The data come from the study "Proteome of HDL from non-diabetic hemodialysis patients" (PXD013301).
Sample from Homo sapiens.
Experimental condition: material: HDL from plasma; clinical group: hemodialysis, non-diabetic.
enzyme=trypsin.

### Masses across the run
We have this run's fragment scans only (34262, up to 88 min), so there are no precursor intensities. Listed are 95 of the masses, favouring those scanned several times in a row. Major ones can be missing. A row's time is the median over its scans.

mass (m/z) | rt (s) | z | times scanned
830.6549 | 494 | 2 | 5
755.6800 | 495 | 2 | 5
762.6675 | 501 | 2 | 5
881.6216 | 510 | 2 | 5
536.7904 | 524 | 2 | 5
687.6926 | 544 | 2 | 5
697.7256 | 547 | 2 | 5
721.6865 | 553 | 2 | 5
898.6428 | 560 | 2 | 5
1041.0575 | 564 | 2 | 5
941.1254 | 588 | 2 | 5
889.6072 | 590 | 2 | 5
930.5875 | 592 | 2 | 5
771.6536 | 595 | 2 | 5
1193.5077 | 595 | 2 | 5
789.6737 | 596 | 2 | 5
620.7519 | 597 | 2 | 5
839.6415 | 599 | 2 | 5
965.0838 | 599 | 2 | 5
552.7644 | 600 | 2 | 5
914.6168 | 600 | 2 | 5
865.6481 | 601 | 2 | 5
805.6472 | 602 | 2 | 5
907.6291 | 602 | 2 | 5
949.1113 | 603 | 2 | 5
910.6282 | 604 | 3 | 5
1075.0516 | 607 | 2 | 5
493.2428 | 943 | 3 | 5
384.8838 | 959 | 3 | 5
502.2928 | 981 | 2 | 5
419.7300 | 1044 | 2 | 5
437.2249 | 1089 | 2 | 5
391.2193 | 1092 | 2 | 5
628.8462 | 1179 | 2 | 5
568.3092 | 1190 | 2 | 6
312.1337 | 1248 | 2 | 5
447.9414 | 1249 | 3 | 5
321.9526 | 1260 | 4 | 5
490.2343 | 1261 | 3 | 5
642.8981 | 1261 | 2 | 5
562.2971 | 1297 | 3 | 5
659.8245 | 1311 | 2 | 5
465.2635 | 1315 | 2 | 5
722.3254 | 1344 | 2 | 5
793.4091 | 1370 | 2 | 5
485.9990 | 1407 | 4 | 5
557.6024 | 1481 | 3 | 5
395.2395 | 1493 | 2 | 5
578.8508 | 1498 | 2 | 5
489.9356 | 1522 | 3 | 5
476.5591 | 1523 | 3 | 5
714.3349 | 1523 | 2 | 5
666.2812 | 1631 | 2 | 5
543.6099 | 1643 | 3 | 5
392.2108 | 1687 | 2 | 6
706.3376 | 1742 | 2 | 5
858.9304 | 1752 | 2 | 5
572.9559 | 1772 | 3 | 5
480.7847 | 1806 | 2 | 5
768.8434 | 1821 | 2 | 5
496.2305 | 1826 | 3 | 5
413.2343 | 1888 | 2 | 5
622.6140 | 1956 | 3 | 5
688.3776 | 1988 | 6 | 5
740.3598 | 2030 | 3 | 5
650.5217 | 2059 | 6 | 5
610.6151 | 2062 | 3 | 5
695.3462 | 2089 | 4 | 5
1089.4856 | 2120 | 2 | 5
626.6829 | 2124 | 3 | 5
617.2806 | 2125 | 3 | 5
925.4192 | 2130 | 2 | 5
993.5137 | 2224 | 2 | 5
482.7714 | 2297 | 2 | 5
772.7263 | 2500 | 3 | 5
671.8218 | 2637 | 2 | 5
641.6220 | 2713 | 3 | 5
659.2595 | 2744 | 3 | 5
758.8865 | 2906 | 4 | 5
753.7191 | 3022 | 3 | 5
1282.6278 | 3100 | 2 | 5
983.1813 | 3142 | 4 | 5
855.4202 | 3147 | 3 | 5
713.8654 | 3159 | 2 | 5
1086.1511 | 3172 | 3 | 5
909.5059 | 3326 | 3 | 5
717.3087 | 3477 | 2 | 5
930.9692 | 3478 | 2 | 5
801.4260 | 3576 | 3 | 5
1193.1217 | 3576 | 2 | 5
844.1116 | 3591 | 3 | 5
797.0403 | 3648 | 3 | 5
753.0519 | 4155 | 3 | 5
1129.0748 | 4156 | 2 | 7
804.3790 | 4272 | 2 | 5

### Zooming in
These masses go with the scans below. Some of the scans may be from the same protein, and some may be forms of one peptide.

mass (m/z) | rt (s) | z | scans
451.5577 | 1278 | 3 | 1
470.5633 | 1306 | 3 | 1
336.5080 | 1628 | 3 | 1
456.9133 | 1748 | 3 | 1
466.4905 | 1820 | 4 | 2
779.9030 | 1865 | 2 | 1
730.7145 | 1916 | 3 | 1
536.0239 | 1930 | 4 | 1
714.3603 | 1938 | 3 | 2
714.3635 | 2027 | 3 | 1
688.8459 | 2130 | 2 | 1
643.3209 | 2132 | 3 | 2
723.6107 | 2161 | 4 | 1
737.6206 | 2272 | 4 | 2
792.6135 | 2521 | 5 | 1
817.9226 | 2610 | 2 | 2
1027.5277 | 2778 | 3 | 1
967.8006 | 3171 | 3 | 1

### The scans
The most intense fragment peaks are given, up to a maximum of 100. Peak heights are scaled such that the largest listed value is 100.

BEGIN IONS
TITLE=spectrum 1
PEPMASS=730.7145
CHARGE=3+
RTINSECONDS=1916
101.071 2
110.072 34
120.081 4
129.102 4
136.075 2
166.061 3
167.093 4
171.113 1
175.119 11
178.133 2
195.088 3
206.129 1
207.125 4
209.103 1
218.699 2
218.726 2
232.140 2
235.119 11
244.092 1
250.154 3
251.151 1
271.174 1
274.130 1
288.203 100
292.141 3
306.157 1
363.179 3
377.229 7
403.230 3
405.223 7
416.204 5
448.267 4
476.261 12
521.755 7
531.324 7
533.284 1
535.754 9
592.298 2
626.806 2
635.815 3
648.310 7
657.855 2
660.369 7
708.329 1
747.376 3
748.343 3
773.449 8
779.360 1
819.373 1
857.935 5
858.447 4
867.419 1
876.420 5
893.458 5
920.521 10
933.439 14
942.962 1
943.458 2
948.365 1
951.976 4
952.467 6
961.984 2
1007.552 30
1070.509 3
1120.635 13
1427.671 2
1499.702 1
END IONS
Top candidate: LGPHAGDVEGHLSFLEKDLR [99%]
Protein: Apolipoprotein A-IV (APOA4, P06727)
Fragment ions:
mz,ion
110.07,H immonium
120.08,F immonium
167.09,internal GH-28
171.11,b2
175.12,y1
195.09,internal GH
207.13,internal PH-28
209.10,internal HA
235.12,internal PH
244.09,internal AGD
250.15,b3-18
251.15,internal HL
271.17,y2-17
288.20,y2
292.14,internal GPH
306.16,internal PHA
363.18,internal GPHA
377.23,a4
403.23,y3
405.22,b4
448.27,a5
476.26,b5
531.32,y4
533.28,b6
535.75,b11(2+)
592.30,b12(2+)
626.81,b13-18(2+)
635.82,b13(2+)
648.31,b7
657.86,y11(2+)
660.37,y5
747.38,b8
773.45,y6
857.94,y15(2+)
876.42,b9
893.46,y16(2+)
920.52,y7
933.44,b10
942.96,b18-18(2+)
943.46,b18-17(2+)
951.98,b18(2+)
961.98,y17(2+)
1007.55,y8
1070.51,b11
1120.64,y9

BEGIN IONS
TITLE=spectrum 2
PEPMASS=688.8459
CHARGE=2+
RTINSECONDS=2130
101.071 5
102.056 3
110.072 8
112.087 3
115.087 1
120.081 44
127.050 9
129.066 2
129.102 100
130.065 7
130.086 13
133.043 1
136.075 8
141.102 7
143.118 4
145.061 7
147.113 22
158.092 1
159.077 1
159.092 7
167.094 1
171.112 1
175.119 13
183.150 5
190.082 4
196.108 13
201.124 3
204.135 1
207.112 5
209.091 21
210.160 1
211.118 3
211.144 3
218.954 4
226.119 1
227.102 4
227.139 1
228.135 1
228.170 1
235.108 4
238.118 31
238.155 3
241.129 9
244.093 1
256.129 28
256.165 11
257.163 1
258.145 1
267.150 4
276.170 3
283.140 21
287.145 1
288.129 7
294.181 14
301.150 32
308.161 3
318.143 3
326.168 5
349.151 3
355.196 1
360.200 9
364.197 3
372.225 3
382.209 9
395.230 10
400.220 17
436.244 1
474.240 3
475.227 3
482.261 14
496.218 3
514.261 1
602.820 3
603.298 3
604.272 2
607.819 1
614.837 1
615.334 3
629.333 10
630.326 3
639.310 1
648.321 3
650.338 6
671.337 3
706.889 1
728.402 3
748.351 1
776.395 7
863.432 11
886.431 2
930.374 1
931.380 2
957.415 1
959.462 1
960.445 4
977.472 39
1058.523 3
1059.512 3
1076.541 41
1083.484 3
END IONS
Top candidate: [Carbamidomethyl]-DKVNSFFSTFK [75%] or D[Carbamidomethyl]KVNSFFSTFK [10%]
These differ only in where the modification sits.
Protein: Apolipoprotein A-IV (APOA4, P06727)
Fragment ions, taking the likeliest candidate:
mz,ion
120.08,F immonium
129.10,y1-18
130.09,y1-17
145.06,a1
147.11,y1
207.11,internal SF-28
228.17,internal KV
235.11,internal SF
276.17,y2-18
283.14,b2-18
294.18,y2
301.15,b2
349.15,internal NSF
372.23,a3
382.21,b3-18
395.23,y3
400.22,b3
482.26,y4
496.22,internal NSFF
514.26,b4
602.82,y10(2+)
629.33,y5
776.40,y6
863.43,y7
959.46,y8-18
960.45,y8-17
977.47,y8
1058.52,y9-18
1059.51,y9-17
1076.54,y9

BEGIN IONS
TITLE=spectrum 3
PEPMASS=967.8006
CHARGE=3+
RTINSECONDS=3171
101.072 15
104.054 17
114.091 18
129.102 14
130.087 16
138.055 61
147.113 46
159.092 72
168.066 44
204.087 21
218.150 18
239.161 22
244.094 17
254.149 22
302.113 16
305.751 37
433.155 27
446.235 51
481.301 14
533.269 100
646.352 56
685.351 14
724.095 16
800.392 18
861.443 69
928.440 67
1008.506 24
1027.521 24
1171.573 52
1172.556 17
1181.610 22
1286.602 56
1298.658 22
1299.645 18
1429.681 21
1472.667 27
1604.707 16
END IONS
Top candidate: ARAEVSADQVATVMWDYFSQLSNNAK [99%]
Protein: Apolipoprotein A-IV (APOA4, P06727)
Fragment ions:
mz,ion
101.07,Q immonium
104.05,M immonium
129.10,y1-18
130.09,y1-17
147.11,y1
159.09,W immonium
218.15,y2
244.09,internal DQ
302.11,internal WD
433.16,internal MWD
446.24,y4
533.27,y5
646.35,y6
685.35,b7
800.39,b8
861.44,y8
928.44,b9
1008.51,y9
1027.52,b10
1171.57,y10
1181.61,b12-18
1286.60,y11
1298.66,b13
1472.67,y12

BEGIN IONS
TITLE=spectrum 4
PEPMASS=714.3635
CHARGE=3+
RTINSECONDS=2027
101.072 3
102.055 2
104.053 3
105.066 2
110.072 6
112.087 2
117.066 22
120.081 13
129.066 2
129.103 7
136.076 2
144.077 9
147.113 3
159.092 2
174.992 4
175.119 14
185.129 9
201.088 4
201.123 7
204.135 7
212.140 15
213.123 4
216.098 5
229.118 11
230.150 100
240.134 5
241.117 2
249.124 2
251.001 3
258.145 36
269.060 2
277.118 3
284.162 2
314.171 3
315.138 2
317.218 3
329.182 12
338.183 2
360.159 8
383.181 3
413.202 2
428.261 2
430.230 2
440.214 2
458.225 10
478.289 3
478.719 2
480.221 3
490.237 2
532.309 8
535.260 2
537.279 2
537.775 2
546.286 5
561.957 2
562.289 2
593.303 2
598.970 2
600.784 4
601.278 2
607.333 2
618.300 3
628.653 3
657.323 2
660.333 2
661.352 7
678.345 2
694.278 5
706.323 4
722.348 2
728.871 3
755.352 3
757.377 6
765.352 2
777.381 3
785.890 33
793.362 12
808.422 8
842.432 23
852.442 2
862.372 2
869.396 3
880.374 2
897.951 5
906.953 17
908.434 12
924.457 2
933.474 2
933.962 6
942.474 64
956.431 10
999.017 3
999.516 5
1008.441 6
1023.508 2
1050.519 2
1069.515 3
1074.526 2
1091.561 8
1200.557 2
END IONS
Top candidate: [Carbamidomethyl]-SLAELGGHLDQQVEEFRR [85%]
Protein: Apolipoprotein A-IV (APOA4, P06727)
Fragment ions:
mz,ion
101.07,Q immonium
102.06,E immonium
110.07,H immonium
112.09,R-17 immonium
117.07,a1
120.08,F immonium
175.12,y1
185.13,internal LA
201.09,internal AE
201.12,internal LD-28
229.12,internal LD
230.15,a2
240.13,b2-18
249.12,internal EF-28
258.15,b2
277.12,internal EF
314.17,internal LAE
329.18,b3
430.23,a4
440.21,b4-18
458.23,b4
478.29,y3
537.28,y8-18(2+)
537.78,y8-17(2+)
546.29,y8(2+)
607.33,y4
628.65,y16(3+)
660.33,y10(2+)
728.87,y11(2+)
757.38,y12(2+)
777.38,y13-17(2+)
785.89,y13(2+)
842.43,y14(2+)
897.95,y15-18(2+)
906.95,y15(2+)
933.47,y16-18(2+)
933.96,y16-17(2+)
942.47,y16(2+)
999.02,y17(2+)
999.52,y17(2+) iso1
1050.52,b10
1074.53,y8-17
1091.56,y8

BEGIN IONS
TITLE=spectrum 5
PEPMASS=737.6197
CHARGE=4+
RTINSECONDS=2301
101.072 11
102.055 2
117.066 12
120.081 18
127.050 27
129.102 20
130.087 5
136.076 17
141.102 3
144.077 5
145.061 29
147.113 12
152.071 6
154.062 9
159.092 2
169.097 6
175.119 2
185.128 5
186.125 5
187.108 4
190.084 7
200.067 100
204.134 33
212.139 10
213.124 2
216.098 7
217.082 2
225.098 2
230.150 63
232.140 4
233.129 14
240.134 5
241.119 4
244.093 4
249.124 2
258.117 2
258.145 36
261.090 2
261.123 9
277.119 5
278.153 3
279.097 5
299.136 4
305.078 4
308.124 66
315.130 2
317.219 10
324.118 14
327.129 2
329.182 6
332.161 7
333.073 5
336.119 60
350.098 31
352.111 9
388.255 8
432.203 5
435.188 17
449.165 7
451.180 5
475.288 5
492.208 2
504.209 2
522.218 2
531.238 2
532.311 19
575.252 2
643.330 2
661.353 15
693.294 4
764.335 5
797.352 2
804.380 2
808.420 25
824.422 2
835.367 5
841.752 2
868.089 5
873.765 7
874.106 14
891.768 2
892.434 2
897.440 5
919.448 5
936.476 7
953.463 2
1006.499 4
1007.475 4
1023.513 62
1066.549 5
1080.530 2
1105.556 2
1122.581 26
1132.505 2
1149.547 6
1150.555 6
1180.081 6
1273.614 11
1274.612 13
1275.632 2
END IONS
Top candidate: [Carbamidomethyl]-SLAPYAQDTQEKLNHQLEGLTFQMK [35%]
Protein: Apolipoprotein A-IV (APOA4, P06727), if the peptide is right
Fragment ions:
mz,ion
101.07,Q immonium
102.06,E immonium
117.07,a1
120.08,F immonium
129.10,y1-18
130.09,y1-17
136.08,Y immonium
145.06,b1
147.11,y1
230.15,a2
240.13,b2-18
258.15,b2
261.12,y2-17
278.15,y2
315.13,internal AQD
329.18,b3
332.16,internal APY
824.42,y7
873.77,y22(3+)
874.11,y22(3+) iso1
897.44,y23(3+)
953.46,y8
1066.55,y9
1080.53,y18(2+)
1132.51,b10
1180.08,y20(2+)

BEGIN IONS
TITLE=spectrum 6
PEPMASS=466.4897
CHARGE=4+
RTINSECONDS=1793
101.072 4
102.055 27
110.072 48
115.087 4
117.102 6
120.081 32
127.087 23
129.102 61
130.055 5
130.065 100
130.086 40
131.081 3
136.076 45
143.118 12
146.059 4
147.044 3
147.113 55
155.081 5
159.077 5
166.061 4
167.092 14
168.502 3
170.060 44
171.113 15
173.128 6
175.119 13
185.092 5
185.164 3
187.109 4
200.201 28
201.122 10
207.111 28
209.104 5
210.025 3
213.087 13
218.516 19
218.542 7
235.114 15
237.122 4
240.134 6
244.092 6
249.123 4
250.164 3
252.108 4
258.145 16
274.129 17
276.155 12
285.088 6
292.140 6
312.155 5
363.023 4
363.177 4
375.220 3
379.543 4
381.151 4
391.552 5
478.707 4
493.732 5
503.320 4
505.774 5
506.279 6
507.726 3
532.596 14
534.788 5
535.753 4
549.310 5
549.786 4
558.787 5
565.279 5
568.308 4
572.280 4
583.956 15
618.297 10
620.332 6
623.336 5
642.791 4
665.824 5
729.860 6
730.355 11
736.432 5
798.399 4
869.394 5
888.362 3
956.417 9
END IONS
Relative to scan 1, this peptide measures about 327.19 Da lighter. Shared peaks include scan 1's b2. Moved by the same mass, divided by the ion's charge: scan 1's y16(2+) to 729.86 (y13(2+) here), y17(2+) to 798.40 (y14(2+) here).
Top candidate: LGPHAGDVEGH[Carbamidomethyl]LSFLEK [50%] or LGPHAGDVE[Carbamidomethyl]GHLSFLEK [20%]
These differ only in where the modification sits.
Protein: Apolipoprotein A-IV (APOA4, P06727), if the peptide is right
Fragment ions, taking the likeliest candidate:
mz,ion
102.06,E immonium
110.07,H immonium
120.08,F immonium
129.10,y1-18
130.09,y1-17
143.12,a2
147.11,y1
171.11,b2
244.09,internal AGD
258.15,y2-18
276.16,y2
292.14,internal GPH
363.18,internal GPHA
381.15,internal EGH[Carbamidomethyl]
532.60,y14(3+)
549.79,y9-18(2+)
558.79,y9(2+)
583.96,y16(3+)
623.34,y5
665.82,y11(2+)
729.86,y13(2+)
736.43,y6
798.40,y14(2+)

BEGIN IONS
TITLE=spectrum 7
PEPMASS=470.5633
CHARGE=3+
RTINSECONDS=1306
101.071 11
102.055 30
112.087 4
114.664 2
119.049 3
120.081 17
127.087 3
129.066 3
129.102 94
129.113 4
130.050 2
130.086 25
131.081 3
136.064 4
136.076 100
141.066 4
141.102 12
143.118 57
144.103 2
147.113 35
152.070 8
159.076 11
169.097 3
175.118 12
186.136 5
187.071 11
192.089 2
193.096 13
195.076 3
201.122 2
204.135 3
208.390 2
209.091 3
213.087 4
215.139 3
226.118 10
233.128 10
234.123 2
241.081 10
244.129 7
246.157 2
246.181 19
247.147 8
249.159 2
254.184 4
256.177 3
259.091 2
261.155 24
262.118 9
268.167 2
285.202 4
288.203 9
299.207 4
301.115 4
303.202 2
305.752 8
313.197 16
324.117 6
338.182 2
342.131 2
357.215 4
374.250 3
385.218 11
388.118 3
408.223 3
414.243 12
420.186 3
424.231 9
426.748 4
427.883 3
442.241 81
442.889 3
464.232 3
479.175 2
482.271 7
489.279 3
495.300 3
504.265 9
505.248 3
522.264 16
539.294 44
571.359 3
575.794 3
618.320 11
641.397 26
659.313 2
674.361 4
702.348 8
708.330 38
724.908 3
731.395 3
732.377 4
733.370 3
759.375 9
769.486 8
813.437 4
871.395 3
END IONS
Top candidate: [Carbamidomethyl]-RVEPYGENFNK [65%]
Protein: Apolipoprotein A-IV (APOA4, P06727), if the peptide is right
Fragment ions:
mz,ion
102.06,E immonium
112.09,R-17 immonium
120.08,F immonium
129.10,y1-18
129.11,R immonium
130.09,y1-17
131.08,y2(2+)
136.08,Y immonium
147.11,y1
159.08,internal GE-28
186.14,a1
187.07,internal GE
234.12,internal NF-28
244.13,y2-17
261.16,y2
262.12,internal NF
285.20,a2
301.12,internal GEN
313.20,b2
408.22,y3
414.24,a3
424.23,b3-18
442.24,b3
522.26,y4
539.29,b4
674.36,a5
702.35,b5
708.33,y6
759.38,b6
871.40,y7

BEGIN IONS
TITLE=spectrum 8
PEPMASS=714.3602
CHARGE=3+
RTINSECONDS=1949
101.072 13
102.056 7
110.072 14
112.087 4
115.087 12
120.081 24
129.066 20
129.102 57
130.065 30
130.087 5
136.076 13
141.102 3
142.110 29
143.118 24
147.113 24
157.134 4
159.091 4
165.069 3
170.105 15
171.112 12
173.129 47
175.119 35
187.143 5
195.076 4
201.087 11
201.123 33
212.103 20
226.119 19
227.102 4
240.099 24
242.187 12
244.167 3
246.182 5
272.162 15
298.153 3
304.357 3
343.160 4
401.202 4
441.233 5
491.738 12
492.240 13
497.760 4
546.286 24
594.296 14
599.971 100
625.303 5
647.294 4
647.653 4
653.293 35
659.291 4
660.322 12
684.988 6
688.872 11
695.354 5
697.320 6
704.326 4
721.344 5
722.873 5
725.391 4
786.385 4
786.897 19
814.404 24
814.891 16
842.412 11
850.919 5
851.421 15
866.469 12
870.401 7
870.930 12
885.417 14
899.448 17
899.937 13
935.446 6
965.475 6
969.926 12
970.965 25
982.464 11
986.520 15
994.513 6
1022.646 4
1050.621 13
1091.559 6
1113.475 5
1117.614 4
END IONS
Top candidate: SLAELGGH[Carbamidomethyl]LDQQVEEFRR [30%] or SLAELGGHLD[Carbamidomethyl]QQVEEFRR [10%]
These differ only in where the modification sits.
Protein: Apolipoprotein A-IV (APOA4, P06727), if the peptide is right
Fragment ions, taking the likeliest candidate:
mz,ion
101.07,Q immonium
102.06,E immonium
110.07,H immonium
112.09,R-17 immonium
120.08,F immonium
173.13,a2
175.12,y1
201.12,b2
244.17,a3
272.16,b3
401.20,b4
546.29,y8(2+)
647.65,y16(3+)
814.40,y13(2+)
870.93,y14(2+)
935.45,y15(2+)
970.97,y16(2+)
1091.56,y8

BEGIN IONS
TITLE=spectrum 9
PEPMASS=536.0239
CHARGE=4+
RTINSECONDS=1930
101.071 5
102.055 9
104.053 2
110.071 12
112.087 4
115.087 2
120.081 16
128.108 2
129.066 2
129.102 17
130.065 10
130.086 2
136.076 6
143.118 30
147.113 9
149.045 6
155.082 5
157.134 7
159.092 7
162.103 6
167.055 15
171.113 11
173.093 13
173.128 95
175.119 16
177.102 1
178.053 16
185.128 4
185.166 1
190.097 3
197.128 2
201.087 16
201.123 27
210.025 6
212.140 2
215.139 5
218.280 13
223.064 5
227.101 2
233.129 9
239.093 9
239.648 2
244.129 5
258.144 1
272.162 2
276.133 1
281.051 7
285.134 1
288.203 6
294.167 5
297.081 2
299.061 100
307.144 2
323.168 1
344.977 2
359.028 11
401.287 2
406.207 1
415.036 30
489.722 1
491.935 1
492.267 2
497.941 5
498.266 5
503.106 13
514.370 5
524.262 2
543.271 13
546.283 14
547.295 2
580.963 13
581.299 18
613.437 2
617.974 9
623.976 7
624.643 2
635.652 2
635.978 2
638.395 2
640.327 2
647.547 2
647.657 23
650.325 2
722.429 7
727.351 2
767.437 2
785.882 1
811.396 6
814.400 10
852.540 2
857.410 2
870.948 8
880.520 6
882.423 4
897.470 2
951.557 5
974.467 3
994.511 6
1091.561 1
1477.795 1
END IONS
Top candidate: SLAELGGH[Carbamidomethyl]LDQQVEEFRR [30%] or SLAELGGHLD[Carbamidomethyl]QQVEEFRR [10%]
These differ only in where the modification sits.
Protein: Apolipoprotein A-IV (APOA4, P06727), if the peptide is right
Fragment ions, taking the likeliest candidate:
mz,ion
101.07,Q immonium
102.06,E immonium
110.07,H immonium
112.09,R-17 immonium
120.08,F immonium
173.13,a2
175.12,y1
201.12,b2
239.65,y3(2+)
272.16,b3
524.26,y12(3+)
543.27,y13(3+)
546.28,y8(2+)
580.96,y14(3+)
581.30,y14(3+) iso1
623.98,y15(3+)
647.66,y16(3+)
785.88,y12(2+)
814.40,y13(2+)
870.95,y14(2+)
1091.56,y8

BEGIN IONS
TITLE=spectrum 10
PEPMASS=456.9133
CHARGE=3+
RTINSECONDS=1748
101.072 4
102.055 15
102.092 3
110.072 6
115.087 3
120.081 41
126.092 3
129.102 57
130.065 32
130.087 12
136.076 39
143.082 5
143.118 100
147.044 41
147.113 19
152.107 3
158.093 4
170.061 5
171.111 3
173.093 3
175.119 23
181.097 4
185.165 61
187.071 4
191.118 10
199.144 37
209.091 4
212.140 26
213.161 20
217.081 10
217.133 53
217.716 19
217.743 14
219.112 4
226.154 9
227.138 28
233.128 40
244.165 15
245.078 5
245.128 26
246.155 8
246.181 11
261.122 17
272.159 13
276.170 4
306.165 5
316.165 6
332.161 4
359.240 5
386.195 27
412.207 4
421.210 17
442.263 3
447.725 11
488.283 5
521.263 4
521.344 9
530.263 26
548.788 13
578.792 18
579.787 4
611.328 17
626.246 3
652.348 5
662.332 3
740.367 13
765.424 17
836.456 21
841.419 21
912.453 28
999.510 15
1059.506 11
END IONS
Top candidate: LVPFATELH[Carbamidomethyl]ER [55%] or LVPFATELHE[Carbamidomethyl]R [20%]
These differ only in where the modification sits.
Protein: Apolipoprotein A-IV (APOA4, P06727), if the peptide is right
Fragment ions, taking the likeliest candidate:
mz,ion
102.06,E immonium
110.07,H immonium
120.08,F immonium
158.09,y1-17
175.12,y1
185.17,a2
213.16,b2
306.17,y4(2+)
316.17,internal PFA
386.20,y9(3+)
412.21,y6-18(2+)
421.21,y6(2+)
447.73,y7-18(2+)
521.26,y8-18(2+)
530.26,y8(2+)
578.79,y9(2+)
611.33,y4
740.37,y5
841.42,y6
912.45,y7
1059.51,y8

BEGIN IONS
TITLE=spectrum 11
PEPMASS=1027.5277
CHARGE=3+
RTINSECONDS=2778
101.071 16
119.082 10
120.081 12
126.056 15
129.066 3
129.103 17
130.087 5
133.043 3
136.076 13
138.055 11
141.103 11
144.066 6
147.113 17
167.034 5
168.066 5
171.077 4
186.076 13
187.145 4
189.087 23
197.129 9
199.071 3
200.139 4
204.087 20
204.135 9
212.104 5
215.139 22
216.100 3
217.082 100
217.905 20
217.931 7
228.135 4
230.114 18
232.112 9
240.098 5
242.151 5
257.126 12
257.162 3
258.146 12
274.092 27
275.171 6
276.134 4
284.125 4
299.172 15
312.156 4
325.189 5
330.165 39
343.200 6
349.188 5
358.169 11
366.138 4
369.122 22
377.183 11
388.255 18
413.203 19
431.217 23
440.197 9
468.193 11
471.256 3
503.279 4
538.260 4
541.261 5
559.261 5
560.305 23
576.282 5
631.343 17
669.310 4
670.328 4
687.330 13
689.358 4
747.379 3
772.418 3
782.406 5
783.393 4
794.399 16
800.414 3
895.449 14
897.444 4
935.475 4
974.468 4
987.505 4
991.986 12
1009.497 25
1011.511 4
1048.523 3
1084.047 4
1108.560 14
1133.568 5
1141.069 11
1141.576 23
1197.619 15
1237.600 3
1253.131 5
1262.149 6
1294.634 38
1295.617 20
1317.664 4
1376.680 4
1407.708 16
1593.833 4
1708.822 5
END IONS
Top candidate: SELTQQLNALFQDK[Carbamidomethyl]LGEVNTYAGDLQK [50%] or SELTQQLNALFQD[Carbamidomethyl]KLGEVNTYAGDLQK [25%]
These differ only in where the modification sits.
Protein: Apolipoprotein A-IV (APOA4, P06727), if the peptide is right
Fragment ions, taking the likeliest candidate:
mz,ion
101.07,Q immonium
120.08,F immonium
129.07,internal AG
129.10,y1-18
130.09,y1-17
136.08,Y immonium
147.11,y1
187.15,internal LT-28
189.09,a2
197.13,internal LT-18
199.07,b2-18
200.14,internal LN-28
212.10,internal TQ-18
215.14,internal LT
216.10,internal NT
217.08,b2
228.14,internal LN
230.11,internal TQ
242.15,internal QL
257.13,internal QQ
257.16,y2-18
258.15,y2-17
275.17,y2
276.13,internal FQ
299.17,internal LNA
312.16,b3-18
325.19,internal LTQ-18
330.17,b3
343.20,internal LTQ
358.17,internal TQQ
388.26,y3
413.20,b4-18
431.22,b4
471.26,internal LTQQ
503.28,y4
541.26,b5-18
559.26,b5
560.31,y5
631.34,y6
669.31,b6-18
687.33,b6
772.42,a7
782.41,b7-18
783.39,b7-17
794.40,y7
800.41,b7
895.45,y8
897.44,b8-17
991.99,y17(2+)
1009.50,y9
1048.52,y18(2+)
1084.05,y19(2+)
1108.56,y10
1141.07,y20(2+)
1141.58,y20(2+) iso1
1197.62,y21(2+)
1237.60,y11
1253.13,y22-17(2+)
1294.63,y12
1407.71,y13

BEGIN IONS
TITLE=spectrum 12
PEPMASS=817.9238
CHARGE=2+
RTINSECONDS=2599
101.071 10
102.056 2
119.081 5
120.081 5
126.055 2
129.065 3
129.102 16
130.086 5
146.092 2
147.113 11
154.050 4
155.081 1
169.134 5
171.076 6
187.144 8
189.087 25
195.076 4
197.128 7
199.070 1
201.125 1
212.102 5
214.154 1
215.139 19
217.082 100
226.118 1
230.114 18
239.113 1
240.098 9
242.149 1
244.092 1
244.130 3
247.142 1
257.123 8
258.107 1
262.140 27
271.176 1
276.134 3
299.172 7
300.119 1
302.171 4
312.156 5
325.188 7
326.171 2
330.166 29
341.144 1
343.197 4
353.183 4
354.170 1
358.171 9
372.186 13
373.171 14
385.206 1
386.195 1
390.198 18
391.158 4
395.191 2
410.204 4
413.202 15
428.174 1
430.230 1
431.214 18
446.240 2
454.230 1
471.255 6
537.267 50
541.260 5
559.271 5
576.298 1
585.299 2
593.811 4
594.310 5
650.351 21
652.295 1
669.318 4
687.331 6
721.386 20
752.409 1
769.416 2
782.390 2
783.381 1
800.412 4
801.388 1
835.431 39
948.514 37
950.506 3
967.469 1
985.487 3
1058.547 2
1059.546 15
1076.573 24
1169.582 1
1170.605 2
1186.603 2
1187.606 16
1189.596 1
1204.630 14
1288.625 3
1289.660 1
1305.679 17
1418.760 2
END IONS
Top candidate: SELTQQLNALFQDK [99%]
Protein: Apolipoprotein A-IV (APOA4, P06727)
Fragment ions:
mz,ion
101.07,Q immonium
102.06,E immonium
120.08,F immonium
129.10,y1-18
130.09,y1-17
147.11,y1
187.14,internal LT-28
189.09,a2
197.13,internal LT-18
199.07,b2-18
212.10,internal TQ-18
214.15,internal QL-28
215.14,internal LT
217.08,b2
230.11,internal TQ
242.15,internal QL
244.09,internal QD
244.13,y2-18
257.12,internal QQ
262.14,y2
276.13,internal FQ
299.17,internal LNA
302.17,a3
312.16,b3-18
325.19,internal LTQ-18
330.17,b3
343.20,internal LTQ
358.17,internal TQQ
372.19,y3-18
373.17,y3-17
390.20,y3
391.16,internal FQD
413.20,b4-18
431.21,b4
446.24,internal NALF
471.26,internal LTQQ
537.27,y4
541.26,b5-18
559.27,b5
593.81,y10-18(2+)
594.31,y10-17(2+)
650.35,y5
669.32,b6-18
687.33,b6
721.39,y6
783.38,b7-17
800.41,b7
835.43,y7
948.51,y8
985.49,b9
1059.55,y9-17
1076.57,y9
1187.61,y10-17
1204.63,y10
1305.68,y11
1418.76,y12

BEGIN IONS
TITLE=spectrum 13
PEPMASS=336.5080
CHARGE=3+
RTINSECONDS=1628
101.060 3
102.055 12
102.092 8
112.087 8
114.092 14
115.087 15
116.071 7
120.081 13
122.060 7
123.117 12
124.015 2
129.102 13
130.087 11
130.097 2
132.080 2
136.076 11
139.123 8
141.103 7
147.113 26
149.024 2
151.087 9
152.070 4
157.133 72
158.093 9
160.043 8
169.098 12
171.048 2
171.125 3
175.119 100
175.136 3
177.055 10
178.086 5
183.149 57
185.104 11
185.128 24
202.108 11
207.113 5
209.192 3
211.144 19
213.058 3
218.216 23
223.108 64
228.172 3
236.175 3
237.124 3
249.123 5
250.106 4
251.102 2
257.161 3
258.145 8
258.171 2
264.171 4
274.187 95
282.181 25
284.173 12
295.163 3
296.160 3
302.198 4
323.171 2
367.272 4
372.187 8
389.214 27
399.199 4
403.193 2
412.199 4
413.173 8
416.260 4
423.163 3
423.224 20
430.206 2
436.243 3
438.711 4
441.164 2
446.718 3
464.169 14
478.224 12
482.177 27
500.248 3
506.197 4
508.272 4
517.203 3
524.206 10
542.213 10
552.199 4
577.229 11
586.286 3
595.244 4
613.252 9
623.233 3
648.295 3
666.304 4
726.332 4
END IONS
Top candidate: LAPLAEDVR and an aluminium ion in place of three protons (+23.958 Da), position not fixed by the fragments [90%]
Protein: Apolipoprotein A-IV (APOA4, P06727)
Fragment ions:
mz,ion
112.09,R-17 immonium
157.13,a2
158.09,y1-17
175.12,y1
185.13,b2
257.16,y2-17
264.17,b3-18
274.19,y2
282.18,b3
372.19,y3-17
389.21,y3
403.19,y7-18(2+)
412.20,y7(2+)
438.71,y8-18(2+)
524.21,y4-18
542.21,y4
595.24,y5-18
613.25,y5
726.33,y6

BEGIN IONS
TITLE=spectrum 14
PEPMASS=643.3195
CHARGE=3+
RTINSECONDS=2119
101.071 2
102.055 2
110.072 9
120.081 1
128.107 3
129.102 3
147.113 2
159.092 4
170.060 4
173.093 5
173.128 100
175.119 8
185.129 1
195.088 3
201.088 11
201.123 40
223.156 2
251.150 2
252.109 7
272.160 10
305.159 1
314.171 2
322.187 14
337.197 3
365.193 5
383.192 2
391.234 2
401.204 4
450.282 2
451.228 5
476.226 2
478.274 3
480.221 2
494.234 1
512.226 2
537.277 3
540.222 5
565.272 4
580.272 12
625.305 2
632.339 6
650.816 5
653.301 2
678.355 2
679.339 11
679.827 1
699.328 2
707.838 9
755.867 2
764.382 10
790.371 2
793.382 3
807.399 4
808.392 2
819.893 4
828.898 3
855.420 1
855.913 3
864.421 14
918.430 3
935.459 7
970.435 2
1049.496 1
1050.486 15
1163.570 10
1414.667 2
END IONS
Top candidate: SLAELGGHLDQQVEEFR [99%]
Protein: Apolipoprotein A-IV (APOA4, P06727)
Fragment ions:
mz,ion
101.07,Q immonium
102.06,E immonium
110.07,H immonium
120.08,F immonium
173.09,internal AE-28
173.13,a2
175.12,y1
185.13,internal LA
195.09,internal GH
201.09,internal AE
201.12,b2
223.16,internal HL-28
251.15,internal HL
252.11,internal GGH
272.16,b3
305.16,y2-17
314.17,internal LAE
322.19,y2
365.19,internal LGGH
401.20,b4
451.23,y3
494.23,internal HLDQ
580.27,y4
625.31,b12(2+)
650.82,y10(2+)
679.34,y5
699.33,y12-17(2+)
707.84,y12(2+)
755.87,y13-17(2+)
764.38,y13(2+)
790.37,y6-17
807.40,y6
819.89,y14-18(2+)
828.90,y14(2+)
855.42,y15-18(2+)
855.91,y15-17(2+)
864.42,y15(2+)
918.43,y7-17
935.46,y7
1050.49,y8
1163.57,y9
1414.67,y12

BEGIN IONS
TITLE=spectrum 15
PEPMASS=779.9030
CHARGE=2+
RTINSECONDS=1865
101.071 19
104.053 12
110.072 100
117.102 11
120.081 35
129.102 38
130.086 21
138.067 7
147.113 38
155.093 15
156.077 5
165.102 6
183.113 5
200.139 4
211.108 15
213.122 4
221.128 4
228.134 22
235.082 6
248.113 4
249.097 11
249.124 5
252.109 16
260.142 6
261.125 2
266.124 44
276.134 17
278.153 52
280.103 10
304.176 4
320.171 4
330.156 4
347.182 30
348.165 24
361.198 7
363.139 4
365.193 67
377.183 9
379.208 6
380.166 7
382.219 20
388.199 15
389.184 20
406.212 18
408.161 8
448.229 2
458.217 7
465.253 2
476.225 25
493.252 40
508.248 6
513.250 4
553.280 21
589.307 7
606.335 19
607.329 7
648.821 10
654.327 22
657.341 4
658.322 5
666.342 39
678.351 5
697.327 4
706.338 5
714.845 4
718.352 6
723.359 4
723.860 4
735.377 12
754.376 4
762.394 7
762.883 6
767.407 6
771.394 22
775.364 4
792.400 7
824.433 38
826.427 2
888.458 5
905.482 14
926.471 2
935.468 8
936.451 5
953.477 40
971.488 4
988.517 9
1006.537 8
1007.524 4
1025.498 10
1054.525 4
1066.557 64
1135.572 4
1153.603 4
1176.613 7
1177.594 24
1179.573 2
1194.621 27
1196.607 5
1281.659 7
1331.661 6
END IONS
Top candidate: LNHQLEGLTFQMK [99%]
Protein: Apolipoprotein A-IV (APOA4, P06727)
Fragment ions:
mz,ion
101.07,Q immonium
104.05,M immonium
110.07,H immonium
120.08,F immonium
129.10,y1-18
130.09,y1-17
147.11,y1
200.14,a2
211.11,b2-17
221.13,internal TF-28
228.13,b2
249.12,internal TF
252.11,internal NH
260.14,y2-18
261.13,y2-17
266.12,internal HQ
276.13,internal FQ
278.15,y2
347.18,b3-18
348.17,b3-17
365.19,b3
377.18,internal TFQ
379.21,internal HQL
380.17,internal NHQ
388.20,y3-18
389.18,y3-17
406.21,y3
465.25,a4
476.23,b4-17
493.25,b4
508.25,internal HQLE
553.28,y4
589.31,b5-17
606.34,b5
654.33,y5
657.34,y11-18(2+)
666.34,y11(2+)
714.85,y12-17(2+)
718.35,b6-17
723.36,y12(2+)
723.86,y12(2+) iso1
735.38,b6
767.41,y6
771.39,precursor-17(2+)
792.40,b7
824.43,y7
888.46,b8-17
905.48,b8
935.47,y8-18
936.45,y8-17
953.48,y8
988.52,b9-18
1006.54,b9
1066.56,y9
1153.60,b10
1176.61,y10-18
1177.59,y10-17
1194.62,y10
1281.66,b11

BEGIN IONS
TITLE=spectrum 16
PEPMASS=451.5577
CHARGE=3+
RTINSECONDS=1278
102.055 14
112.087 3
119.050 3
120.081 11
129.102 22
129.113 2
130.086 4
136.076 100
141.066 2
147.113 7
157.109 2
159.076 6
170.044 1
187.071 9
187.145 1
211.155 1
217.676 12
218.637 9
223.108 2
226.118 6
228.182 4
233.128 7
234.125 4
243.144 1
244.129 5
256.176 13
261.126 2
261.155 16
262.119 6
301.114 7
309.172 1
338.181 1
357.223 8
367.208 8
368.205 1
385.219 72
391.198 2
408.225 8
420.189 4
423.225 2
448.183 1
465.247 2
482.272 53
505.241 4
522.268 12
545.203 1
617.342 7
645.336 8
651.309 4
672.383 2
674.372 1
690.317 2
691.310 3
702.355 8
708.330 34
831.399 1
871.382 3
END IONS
Top candidate: RVEPYGENFNK [99%]
Protein: Apolipoprotein A-IV (APOA4, P06727)
Fragment ions:
mz,ion
102.06,E immonium
112.09,R-17 immonium
120.08,b2-17(2+)
129.10,y1-18
129.11,a1
130.09,y1-17
136.08,Y immonium
147.11,y1
159.08,internal GE-28
187.07,internal GE
228.18,a2
233.13,b4-17(2+)
234.13,internal NF-28
243.14,y2-18
244.13,y2-17
256.18,b2
261.16,y2
262.12,internal NF
301.11,internal GEN
357.22,a3
367.21,b3-18
385.22,b3
391.20,y3-17
408.23,y3
448.18,internal GENF
465.25,b4-17
482.27,b4
505.24,y4-17
522.27,y4
617.34,a5
645.34,b5
651.31,y5
690.32,y6-18
691.31,y6-17
702.36,b6
708.33,y6
831.40,b7

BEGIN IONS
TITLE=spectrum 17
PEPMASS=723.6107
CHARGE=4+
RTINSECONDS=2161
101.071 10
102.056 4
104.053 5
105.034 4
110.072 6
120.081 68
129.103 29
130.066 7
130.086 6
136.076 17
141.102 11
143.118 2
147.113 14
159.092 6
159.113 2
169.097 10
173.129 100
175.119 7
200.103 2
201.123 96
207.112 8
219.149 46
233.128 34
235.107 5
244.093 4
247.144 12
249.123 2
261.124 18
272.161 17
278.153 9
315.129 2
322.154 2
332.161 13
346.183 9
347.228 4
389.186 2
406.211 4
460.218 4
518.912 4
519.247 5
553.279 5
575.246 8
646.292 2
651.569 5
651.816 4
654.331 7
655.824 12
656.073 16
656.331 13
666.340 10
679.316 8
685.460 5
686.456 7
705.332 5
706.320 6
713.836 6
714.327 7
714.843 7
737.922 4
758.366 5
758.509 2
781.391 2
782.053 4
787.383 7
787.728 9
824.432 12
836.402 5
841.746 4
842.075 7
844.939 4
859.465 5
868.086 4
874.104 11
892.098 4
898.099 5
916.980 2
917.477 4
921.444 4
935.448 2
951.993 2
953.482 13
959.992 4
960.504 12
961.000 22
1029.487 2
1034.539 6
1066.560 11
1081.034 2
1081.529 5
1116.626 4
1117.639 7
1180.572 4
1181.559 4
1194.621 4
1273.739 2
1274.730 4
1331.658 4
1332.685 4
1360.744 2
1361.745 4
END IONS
Compared with scan 15, the neutral mass is about 1332.62 Da heavier. Shared peaks include that scan's y3, y4, y5, y7, y8, y9, y10 and y11(2+).
Top candidate: SLAPYAQDTQEKLN[Deamidated]HQLEGLTFQMK [70%] or SLAPYAQDTQ[Deamidated]EKLNHQLEGLTFQMK [15%]
These differ only in where the modification sits.
Protein: Apolipoprotein A-IV (APOA4, P06727)
Fragment ions, taking the likeliest candidate:
mz,ion
101.07,Q immonium
102.06,E immonium
104.05,M immonium
110.07,H immonium
120.08,F immonium
129.10,y1-18
130.09,y1-17
136.08,Y immonium
141.10,internal AP-28
147.11,y1
169.10,internal AP
173.13,a2
200.10,internal AQ
201.12,b2
207.11,internal YA-28
235.11,internal YA
244.09,internal QD
249.12,internal TF
261.12,y2-17
272.16,b3
278.15,y2
315.13,internal AQD
332.16,internal APY
389.19,y3-17
406.21,y3
460.22,internal PYAQ
553.28,y4
575.25,internal PYAQD
654.33,y5
655.82,y22(4+)
656.07,y22(4+) iso1
666.34,y11(2+)
787.38,y20(3+)
824.43,y7
841.75,y21(3+)
842.08,y21(3+) iso1
874.10,y22(3+)
953.48,y8
1066.56,y9
1081.03,y18(2+)
1081.53,y18(2+) iso1
1180.57,y20(2+)
1194.62,y10

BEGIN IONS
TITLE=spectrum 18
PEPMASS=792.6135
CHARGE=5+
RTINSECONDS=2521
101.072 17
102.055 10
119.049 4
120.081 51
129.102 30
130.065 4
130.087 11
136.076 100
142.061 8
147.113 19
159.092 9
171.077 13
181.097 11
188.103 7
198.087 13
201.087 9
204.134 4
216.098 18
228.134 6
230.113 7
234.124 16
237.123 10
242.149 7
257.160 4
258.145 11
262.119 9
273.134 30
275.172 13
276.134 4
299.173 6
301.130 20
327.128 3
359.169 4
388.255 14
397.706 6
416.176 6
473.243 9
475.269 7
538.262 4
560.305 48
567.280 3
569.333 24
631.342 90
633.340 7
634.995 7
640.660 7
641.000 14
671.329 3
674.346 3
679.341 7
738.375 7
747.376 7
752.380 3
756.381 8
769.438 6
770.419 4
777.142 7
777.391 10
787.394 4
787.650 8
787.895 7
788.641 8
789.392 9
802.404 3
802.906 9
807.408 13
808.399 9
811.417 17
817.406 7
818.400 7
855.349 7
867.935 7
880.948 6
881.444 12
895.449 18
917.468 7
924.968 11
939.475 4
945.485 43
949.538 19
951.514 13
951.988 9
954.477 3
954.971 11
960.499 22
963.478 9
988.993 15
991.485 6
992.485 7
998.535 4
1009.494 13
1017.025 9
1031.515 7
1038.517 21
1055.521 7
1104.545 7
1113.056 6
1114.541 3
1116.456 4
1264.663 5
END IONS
Top candidate: EAVEHLQKSELTQQLNALFQDKLGEVNTYAGDLQK picked at isotope +1 [98%]
Protein: Apolipoprotein A-IV (APOA4, P06727)
Fragment ions:
mz,ion
101.07,Q immonium
102.06,a1
120.08,F immonium
129.10,y1-18
130.09,y1-17
136.08,Y immonium
147.11,y1
188.10,internal NT-28
198.09,internal NT-18
201.09,b2
216.10,internal NT
228.13,internal LN
230.11,internal TQ
242.15,internal LQ
257.16,y2-18
258.15,y2-17
275.17,y2
276.13,internal FQ
299.17,internal LNA
388.26,y3
397.71,y7(2+)
560.31,y5
567.28,b10-18(2+)
631.34,y6
640.66,b17(3+)
641.00,b17(3+) iso1
674.35,b12-18(2+)
679.34,b6
738.38,b13-18(2+)
747.38,b13(2+)
777.39,y7-17
789.39,b7-18
802.40,b14-18(2+)
802.91,b14-17(2+)
807.41,b7
808.40,b21(3+)
811.42,b14(2+)
817.41,y15-17(2+)
880.95,y16-18(2+)
881.44,y16-17(2+)
895.45,y8
917.47,b8-18
924.97,b16(2+)
951.99,b17-17(2+)
954.48,y17-18(2+)
954.97,y17-17(2+)
960.50,b17(2+)
963.48,y17(2+)
991.49,y9-18
992.49,y9-17
1009.49,y9
1017.03,b18(2+)
1264.66,b11

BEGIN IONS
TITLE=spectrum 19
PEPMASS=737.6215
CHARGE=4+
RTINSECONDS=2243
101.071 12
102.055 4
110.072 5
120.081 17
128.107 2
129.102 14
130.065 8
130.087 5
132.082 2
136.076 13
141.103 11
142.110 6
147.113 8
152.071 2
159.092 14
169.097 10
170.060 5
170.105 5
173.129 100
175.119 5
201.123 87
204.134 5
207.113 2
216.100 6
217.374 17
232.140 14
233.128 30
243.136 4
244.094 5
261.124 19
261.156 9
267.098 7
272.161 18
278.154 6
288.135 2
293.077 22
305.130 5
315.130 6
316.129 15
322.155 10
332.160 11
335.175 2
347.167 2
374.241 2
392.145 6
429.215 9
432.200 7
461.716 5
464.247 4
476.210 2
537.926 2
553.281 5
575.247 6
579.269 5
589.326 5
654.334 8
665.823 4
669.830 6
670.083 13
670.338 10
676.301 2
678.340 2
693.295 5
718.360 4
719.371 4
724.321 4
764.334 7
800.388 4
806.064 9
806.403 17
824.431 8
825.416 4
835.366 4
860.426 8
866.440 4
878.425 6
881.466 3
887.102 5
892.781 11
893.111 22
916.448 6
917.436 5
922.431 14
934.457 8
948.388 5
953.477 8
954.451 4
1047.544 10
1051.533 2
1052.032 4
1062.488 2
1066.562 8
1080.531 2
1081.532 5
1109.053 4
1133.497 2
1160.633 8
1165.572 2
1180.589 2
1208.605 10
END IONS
Top candidate: SLAPYAQDTQEKLNH[Carbamidomethyl]QLEGLTFQMK [35%] or SLAPYAQDTQEK[Carbamidomethyl]LNHQLEGLTFQMK [20%] or SLAPYAQDTQE[Carbamidomethyl]KLNHQLEGLTFQMK [15%]
These differ only in where the modification sits.
Protein: Apolipoprotein A-IV (APOA4, P06727), if the peptide is right
Fragment ions, taking the likeliest candidate:
mz,ion
101.07,Q immonium
102.06,E immonium
110.07,H immonium
120.08,F immonium
129.10,y1-18
130.09,y1-17
136.08,Y immonium
141.10,internal AP-28
147.11,y1
169.10,internal AP
173.13,a2
201.12,b2
216.10,internal QD-28
243.14,internal LE
244.09,internal QD
261.12,y2-17
272.16,b3
278.15,y2
315.13,internal AQD
332.16,internal APY
553.28,y4
575.25,internal PYAQD
654.33,y5
669.83,y22(4+)
670.08,y22(4+) iso1
670.34,y22(4+) iso2
806.06,y20(3+)
806.40,y20(3+) iso1
824.43,y7
860.43,y21(3+)
892.78,y22(3+)
893.11,y22(3+) iso1
916.45,y23(3+)
934.46,b24(3+)
953.48,y8
1051.53,y17(2+)
1052.03,y17(2+) iso1
1066.56,y9
1109.05,y18(2+)
1208.61,y20(2+)

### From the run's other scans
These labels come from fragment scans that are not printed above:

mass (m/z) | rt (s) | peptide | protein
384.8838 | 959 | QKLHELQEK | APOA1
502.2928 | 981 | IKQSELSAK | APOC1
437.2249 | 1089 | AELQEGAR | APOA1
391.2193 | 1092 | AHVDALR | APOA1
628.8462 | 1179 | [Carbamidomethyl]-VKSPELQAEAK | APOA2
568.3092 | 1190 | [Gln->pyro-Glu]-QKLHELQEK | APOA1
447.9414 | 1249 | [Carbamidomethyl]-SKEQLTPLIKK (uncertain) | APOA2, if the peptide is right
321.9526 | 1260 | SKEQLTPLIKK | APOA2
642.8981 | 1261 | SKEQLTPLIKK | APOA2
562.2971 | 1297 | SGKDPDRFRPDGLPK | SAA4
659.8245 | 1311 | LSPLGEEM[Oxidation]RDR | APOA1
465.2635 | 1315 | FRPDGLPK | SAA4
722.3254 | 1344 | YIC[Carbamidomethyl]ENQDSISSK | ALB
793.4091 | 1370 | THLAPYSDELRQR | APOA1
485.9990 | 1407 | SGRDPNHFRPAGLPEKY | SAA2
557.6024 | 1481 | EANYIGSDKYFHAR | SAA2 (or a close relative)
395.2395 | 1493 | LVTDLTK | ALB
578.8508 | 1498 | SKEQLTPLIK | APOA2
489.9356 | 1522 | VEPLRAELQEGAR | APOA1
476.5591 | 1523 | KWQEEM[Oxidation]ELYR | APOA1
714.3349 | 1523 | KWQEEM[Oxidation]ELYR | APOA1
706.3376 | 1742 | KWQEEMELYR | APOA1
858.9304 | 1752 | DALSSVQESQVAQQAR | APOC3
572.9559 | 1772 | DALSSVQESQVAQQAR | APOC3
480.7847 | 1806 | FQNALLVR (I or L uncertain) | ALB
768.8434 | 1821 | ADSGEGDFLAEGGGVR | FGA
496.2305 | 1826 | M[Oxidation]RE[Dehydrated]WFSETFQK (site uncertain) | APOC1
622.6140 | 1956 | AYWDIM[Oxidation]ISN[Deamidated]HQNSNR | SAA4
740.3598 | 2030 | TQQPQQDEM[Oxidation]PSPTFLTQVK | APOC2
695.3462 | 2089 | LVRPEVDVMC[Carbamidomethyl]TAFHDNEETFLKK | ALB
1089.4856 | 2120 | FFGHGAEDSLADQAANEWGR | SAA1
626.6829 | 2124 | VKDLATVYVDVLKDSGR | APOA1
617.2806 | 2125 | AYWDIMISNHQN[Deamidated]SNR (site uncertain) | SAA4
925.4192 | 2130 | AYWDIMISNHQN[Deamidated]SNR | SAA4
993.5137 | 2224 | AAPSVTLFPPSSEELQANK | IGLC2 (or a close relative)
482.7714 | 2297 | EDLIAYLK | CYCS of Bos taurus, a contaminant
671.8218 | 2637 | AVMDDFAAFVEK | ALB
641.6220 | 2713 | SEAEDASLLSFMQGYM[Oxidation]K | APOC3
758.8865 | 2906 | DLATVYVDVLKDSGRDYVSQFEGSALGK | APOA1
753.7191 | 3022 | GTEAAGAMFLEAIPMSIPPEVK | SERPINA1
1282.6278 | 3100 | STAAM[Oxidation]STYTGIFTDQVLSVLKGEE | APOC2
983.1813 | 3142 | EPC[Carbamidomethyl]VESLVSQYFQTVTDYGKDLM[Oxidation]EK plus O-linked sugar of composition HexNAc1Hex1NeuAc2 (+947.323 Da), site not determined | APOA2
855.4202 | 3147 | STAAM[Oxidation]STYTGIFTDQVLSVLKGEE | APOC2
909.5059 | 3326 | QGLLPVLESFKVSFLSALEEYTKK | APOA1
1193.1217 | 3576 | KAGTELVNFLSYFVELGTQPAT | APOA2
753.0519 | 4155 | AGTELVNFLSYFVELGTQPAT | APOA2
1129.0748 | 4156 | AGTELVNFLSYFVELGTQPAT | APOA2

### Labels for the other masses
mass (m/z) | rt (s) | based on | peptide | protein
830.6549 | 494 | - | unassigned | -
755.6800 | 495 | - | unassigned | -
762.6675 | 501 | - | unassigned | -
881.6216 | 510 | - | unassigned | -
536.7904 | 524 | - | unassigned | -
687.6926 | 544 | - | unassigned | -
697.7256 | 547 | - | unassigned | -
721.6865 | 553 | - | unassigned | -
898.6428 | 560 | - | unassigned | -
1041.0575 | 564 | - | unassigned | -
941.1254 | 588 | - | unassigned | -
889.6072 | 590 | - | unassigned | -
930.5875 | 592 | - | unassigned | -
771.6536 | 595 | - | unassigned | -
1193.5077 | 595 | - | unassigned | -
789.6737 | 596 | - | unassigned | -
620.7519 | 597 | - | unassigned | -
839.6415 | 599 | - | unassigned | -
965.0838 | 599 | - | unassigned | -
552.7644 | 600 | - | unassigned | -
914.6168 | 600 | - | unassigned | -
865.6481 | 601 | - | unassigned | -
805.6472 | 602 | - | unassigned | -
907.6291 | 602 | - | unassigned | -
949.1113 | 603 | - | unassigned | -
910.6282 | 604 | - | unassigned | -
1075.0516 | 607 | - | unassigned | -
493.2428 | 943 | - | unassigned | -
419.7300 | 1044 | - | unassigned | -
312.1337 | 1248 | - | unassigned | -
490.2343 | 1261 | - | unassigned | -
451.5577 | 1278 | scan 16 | RVEPYGENFNK | APOA4
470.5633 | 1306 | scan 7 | [Carbamidomethyl]-RVEPYGENFNK (uncertain) | APOA4, if the peptide is right
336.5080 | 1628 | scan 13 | LAPLAEDVR, carrying an aluminium ion in place of three protons (+23.958 Da) at an undetermined site | APOA4
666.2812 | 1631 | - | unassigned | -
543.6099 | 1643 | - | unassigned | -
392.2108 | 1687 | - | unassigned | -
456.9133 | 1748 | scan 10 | LVPFATELH[Carbamidomethyl]ER (uncertain) | APOA4, if the peptide is right
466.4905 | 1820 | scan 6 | LGPHAGDVEGH[Carbamidomethyl]LSFLEK (uncertain) | APOA4, if the peptide is right
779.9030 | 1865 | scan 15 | LNHQLEGLTFQMK | APOA4
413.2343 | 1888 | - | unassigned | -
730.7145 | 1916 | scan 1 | LGPHAGDVEGHLSFLEKDLR | APOA4
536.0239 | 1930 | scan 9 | SLAELGGH[Carbamidomethyl]LDQQVEEFRR (only a guess) | APOA4, if the peptide is right
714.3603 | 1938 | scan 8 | SLAELGGH[Carbamidomethyl]LDQQVEEFRR (only a guess) | APOA4, if the peptide is right
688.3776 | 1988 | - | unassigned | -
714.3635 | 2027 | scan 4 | [Carbamidomethyl]-SLAELGGHLDQQVEEFRR | APOA4
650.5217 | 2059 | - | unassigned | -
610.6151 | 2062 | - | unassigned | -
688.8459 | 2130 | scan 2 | [Carbamidomethyl]-DKVNSFFSTFK (site uncertain) | APOA4
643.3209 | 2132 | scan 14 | SLAELGGHLDQQVEEFR | APOA4
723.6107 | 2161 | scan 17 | SLAPYAQDTQEKLN[Deamidated]HQLEGLTFQMK (site uncertain) | APOA4
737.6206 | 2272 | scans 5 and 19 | [Carbamidomethyl]-SLAPYAQDTQEKLNHQLEGLTFQMK (only a guess) | APOA4, if the peptide is right
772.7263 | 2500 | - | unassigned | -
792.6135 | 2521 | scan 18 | EAVEHLQKSELTQQLNALFQDKLGEVNTYAGDLQK picked at isotope +1 | APOA4
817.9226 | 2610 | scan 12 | SELTQQLNALFQDK | APOA4
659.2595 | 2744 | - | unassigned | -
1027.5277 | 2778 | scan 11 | SELTQQLNALFQDK[Carbamidomethyl]LGEVNTYAGDLQK (only a guess) | APOA4, if the peptide is right
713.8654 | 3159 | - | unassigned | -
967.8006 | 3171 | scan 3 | ARAEVSADQVATVMWDYFSQLSNNAK | APOA4
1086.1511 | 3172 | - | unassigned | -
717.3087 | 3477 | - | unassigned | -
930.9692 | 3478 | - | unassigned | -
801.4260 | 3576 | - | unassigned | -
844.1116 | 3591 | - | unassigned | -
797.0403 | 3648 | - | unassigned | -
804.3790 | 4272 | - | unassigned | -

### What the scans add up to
- Scans 1, 2, 3, 4, 12, 13, 14, 15, 16, 17 and 18: 11 peptides of Apolipoprotein A-IV (APOA4, P06727). These scans cover residues 18-78, 222-246, 267-275, 288-316 and 329-359 of its 396 residues. Scans 5, 6, 7, 8, 9, 10, 11 and 19 may belong here too.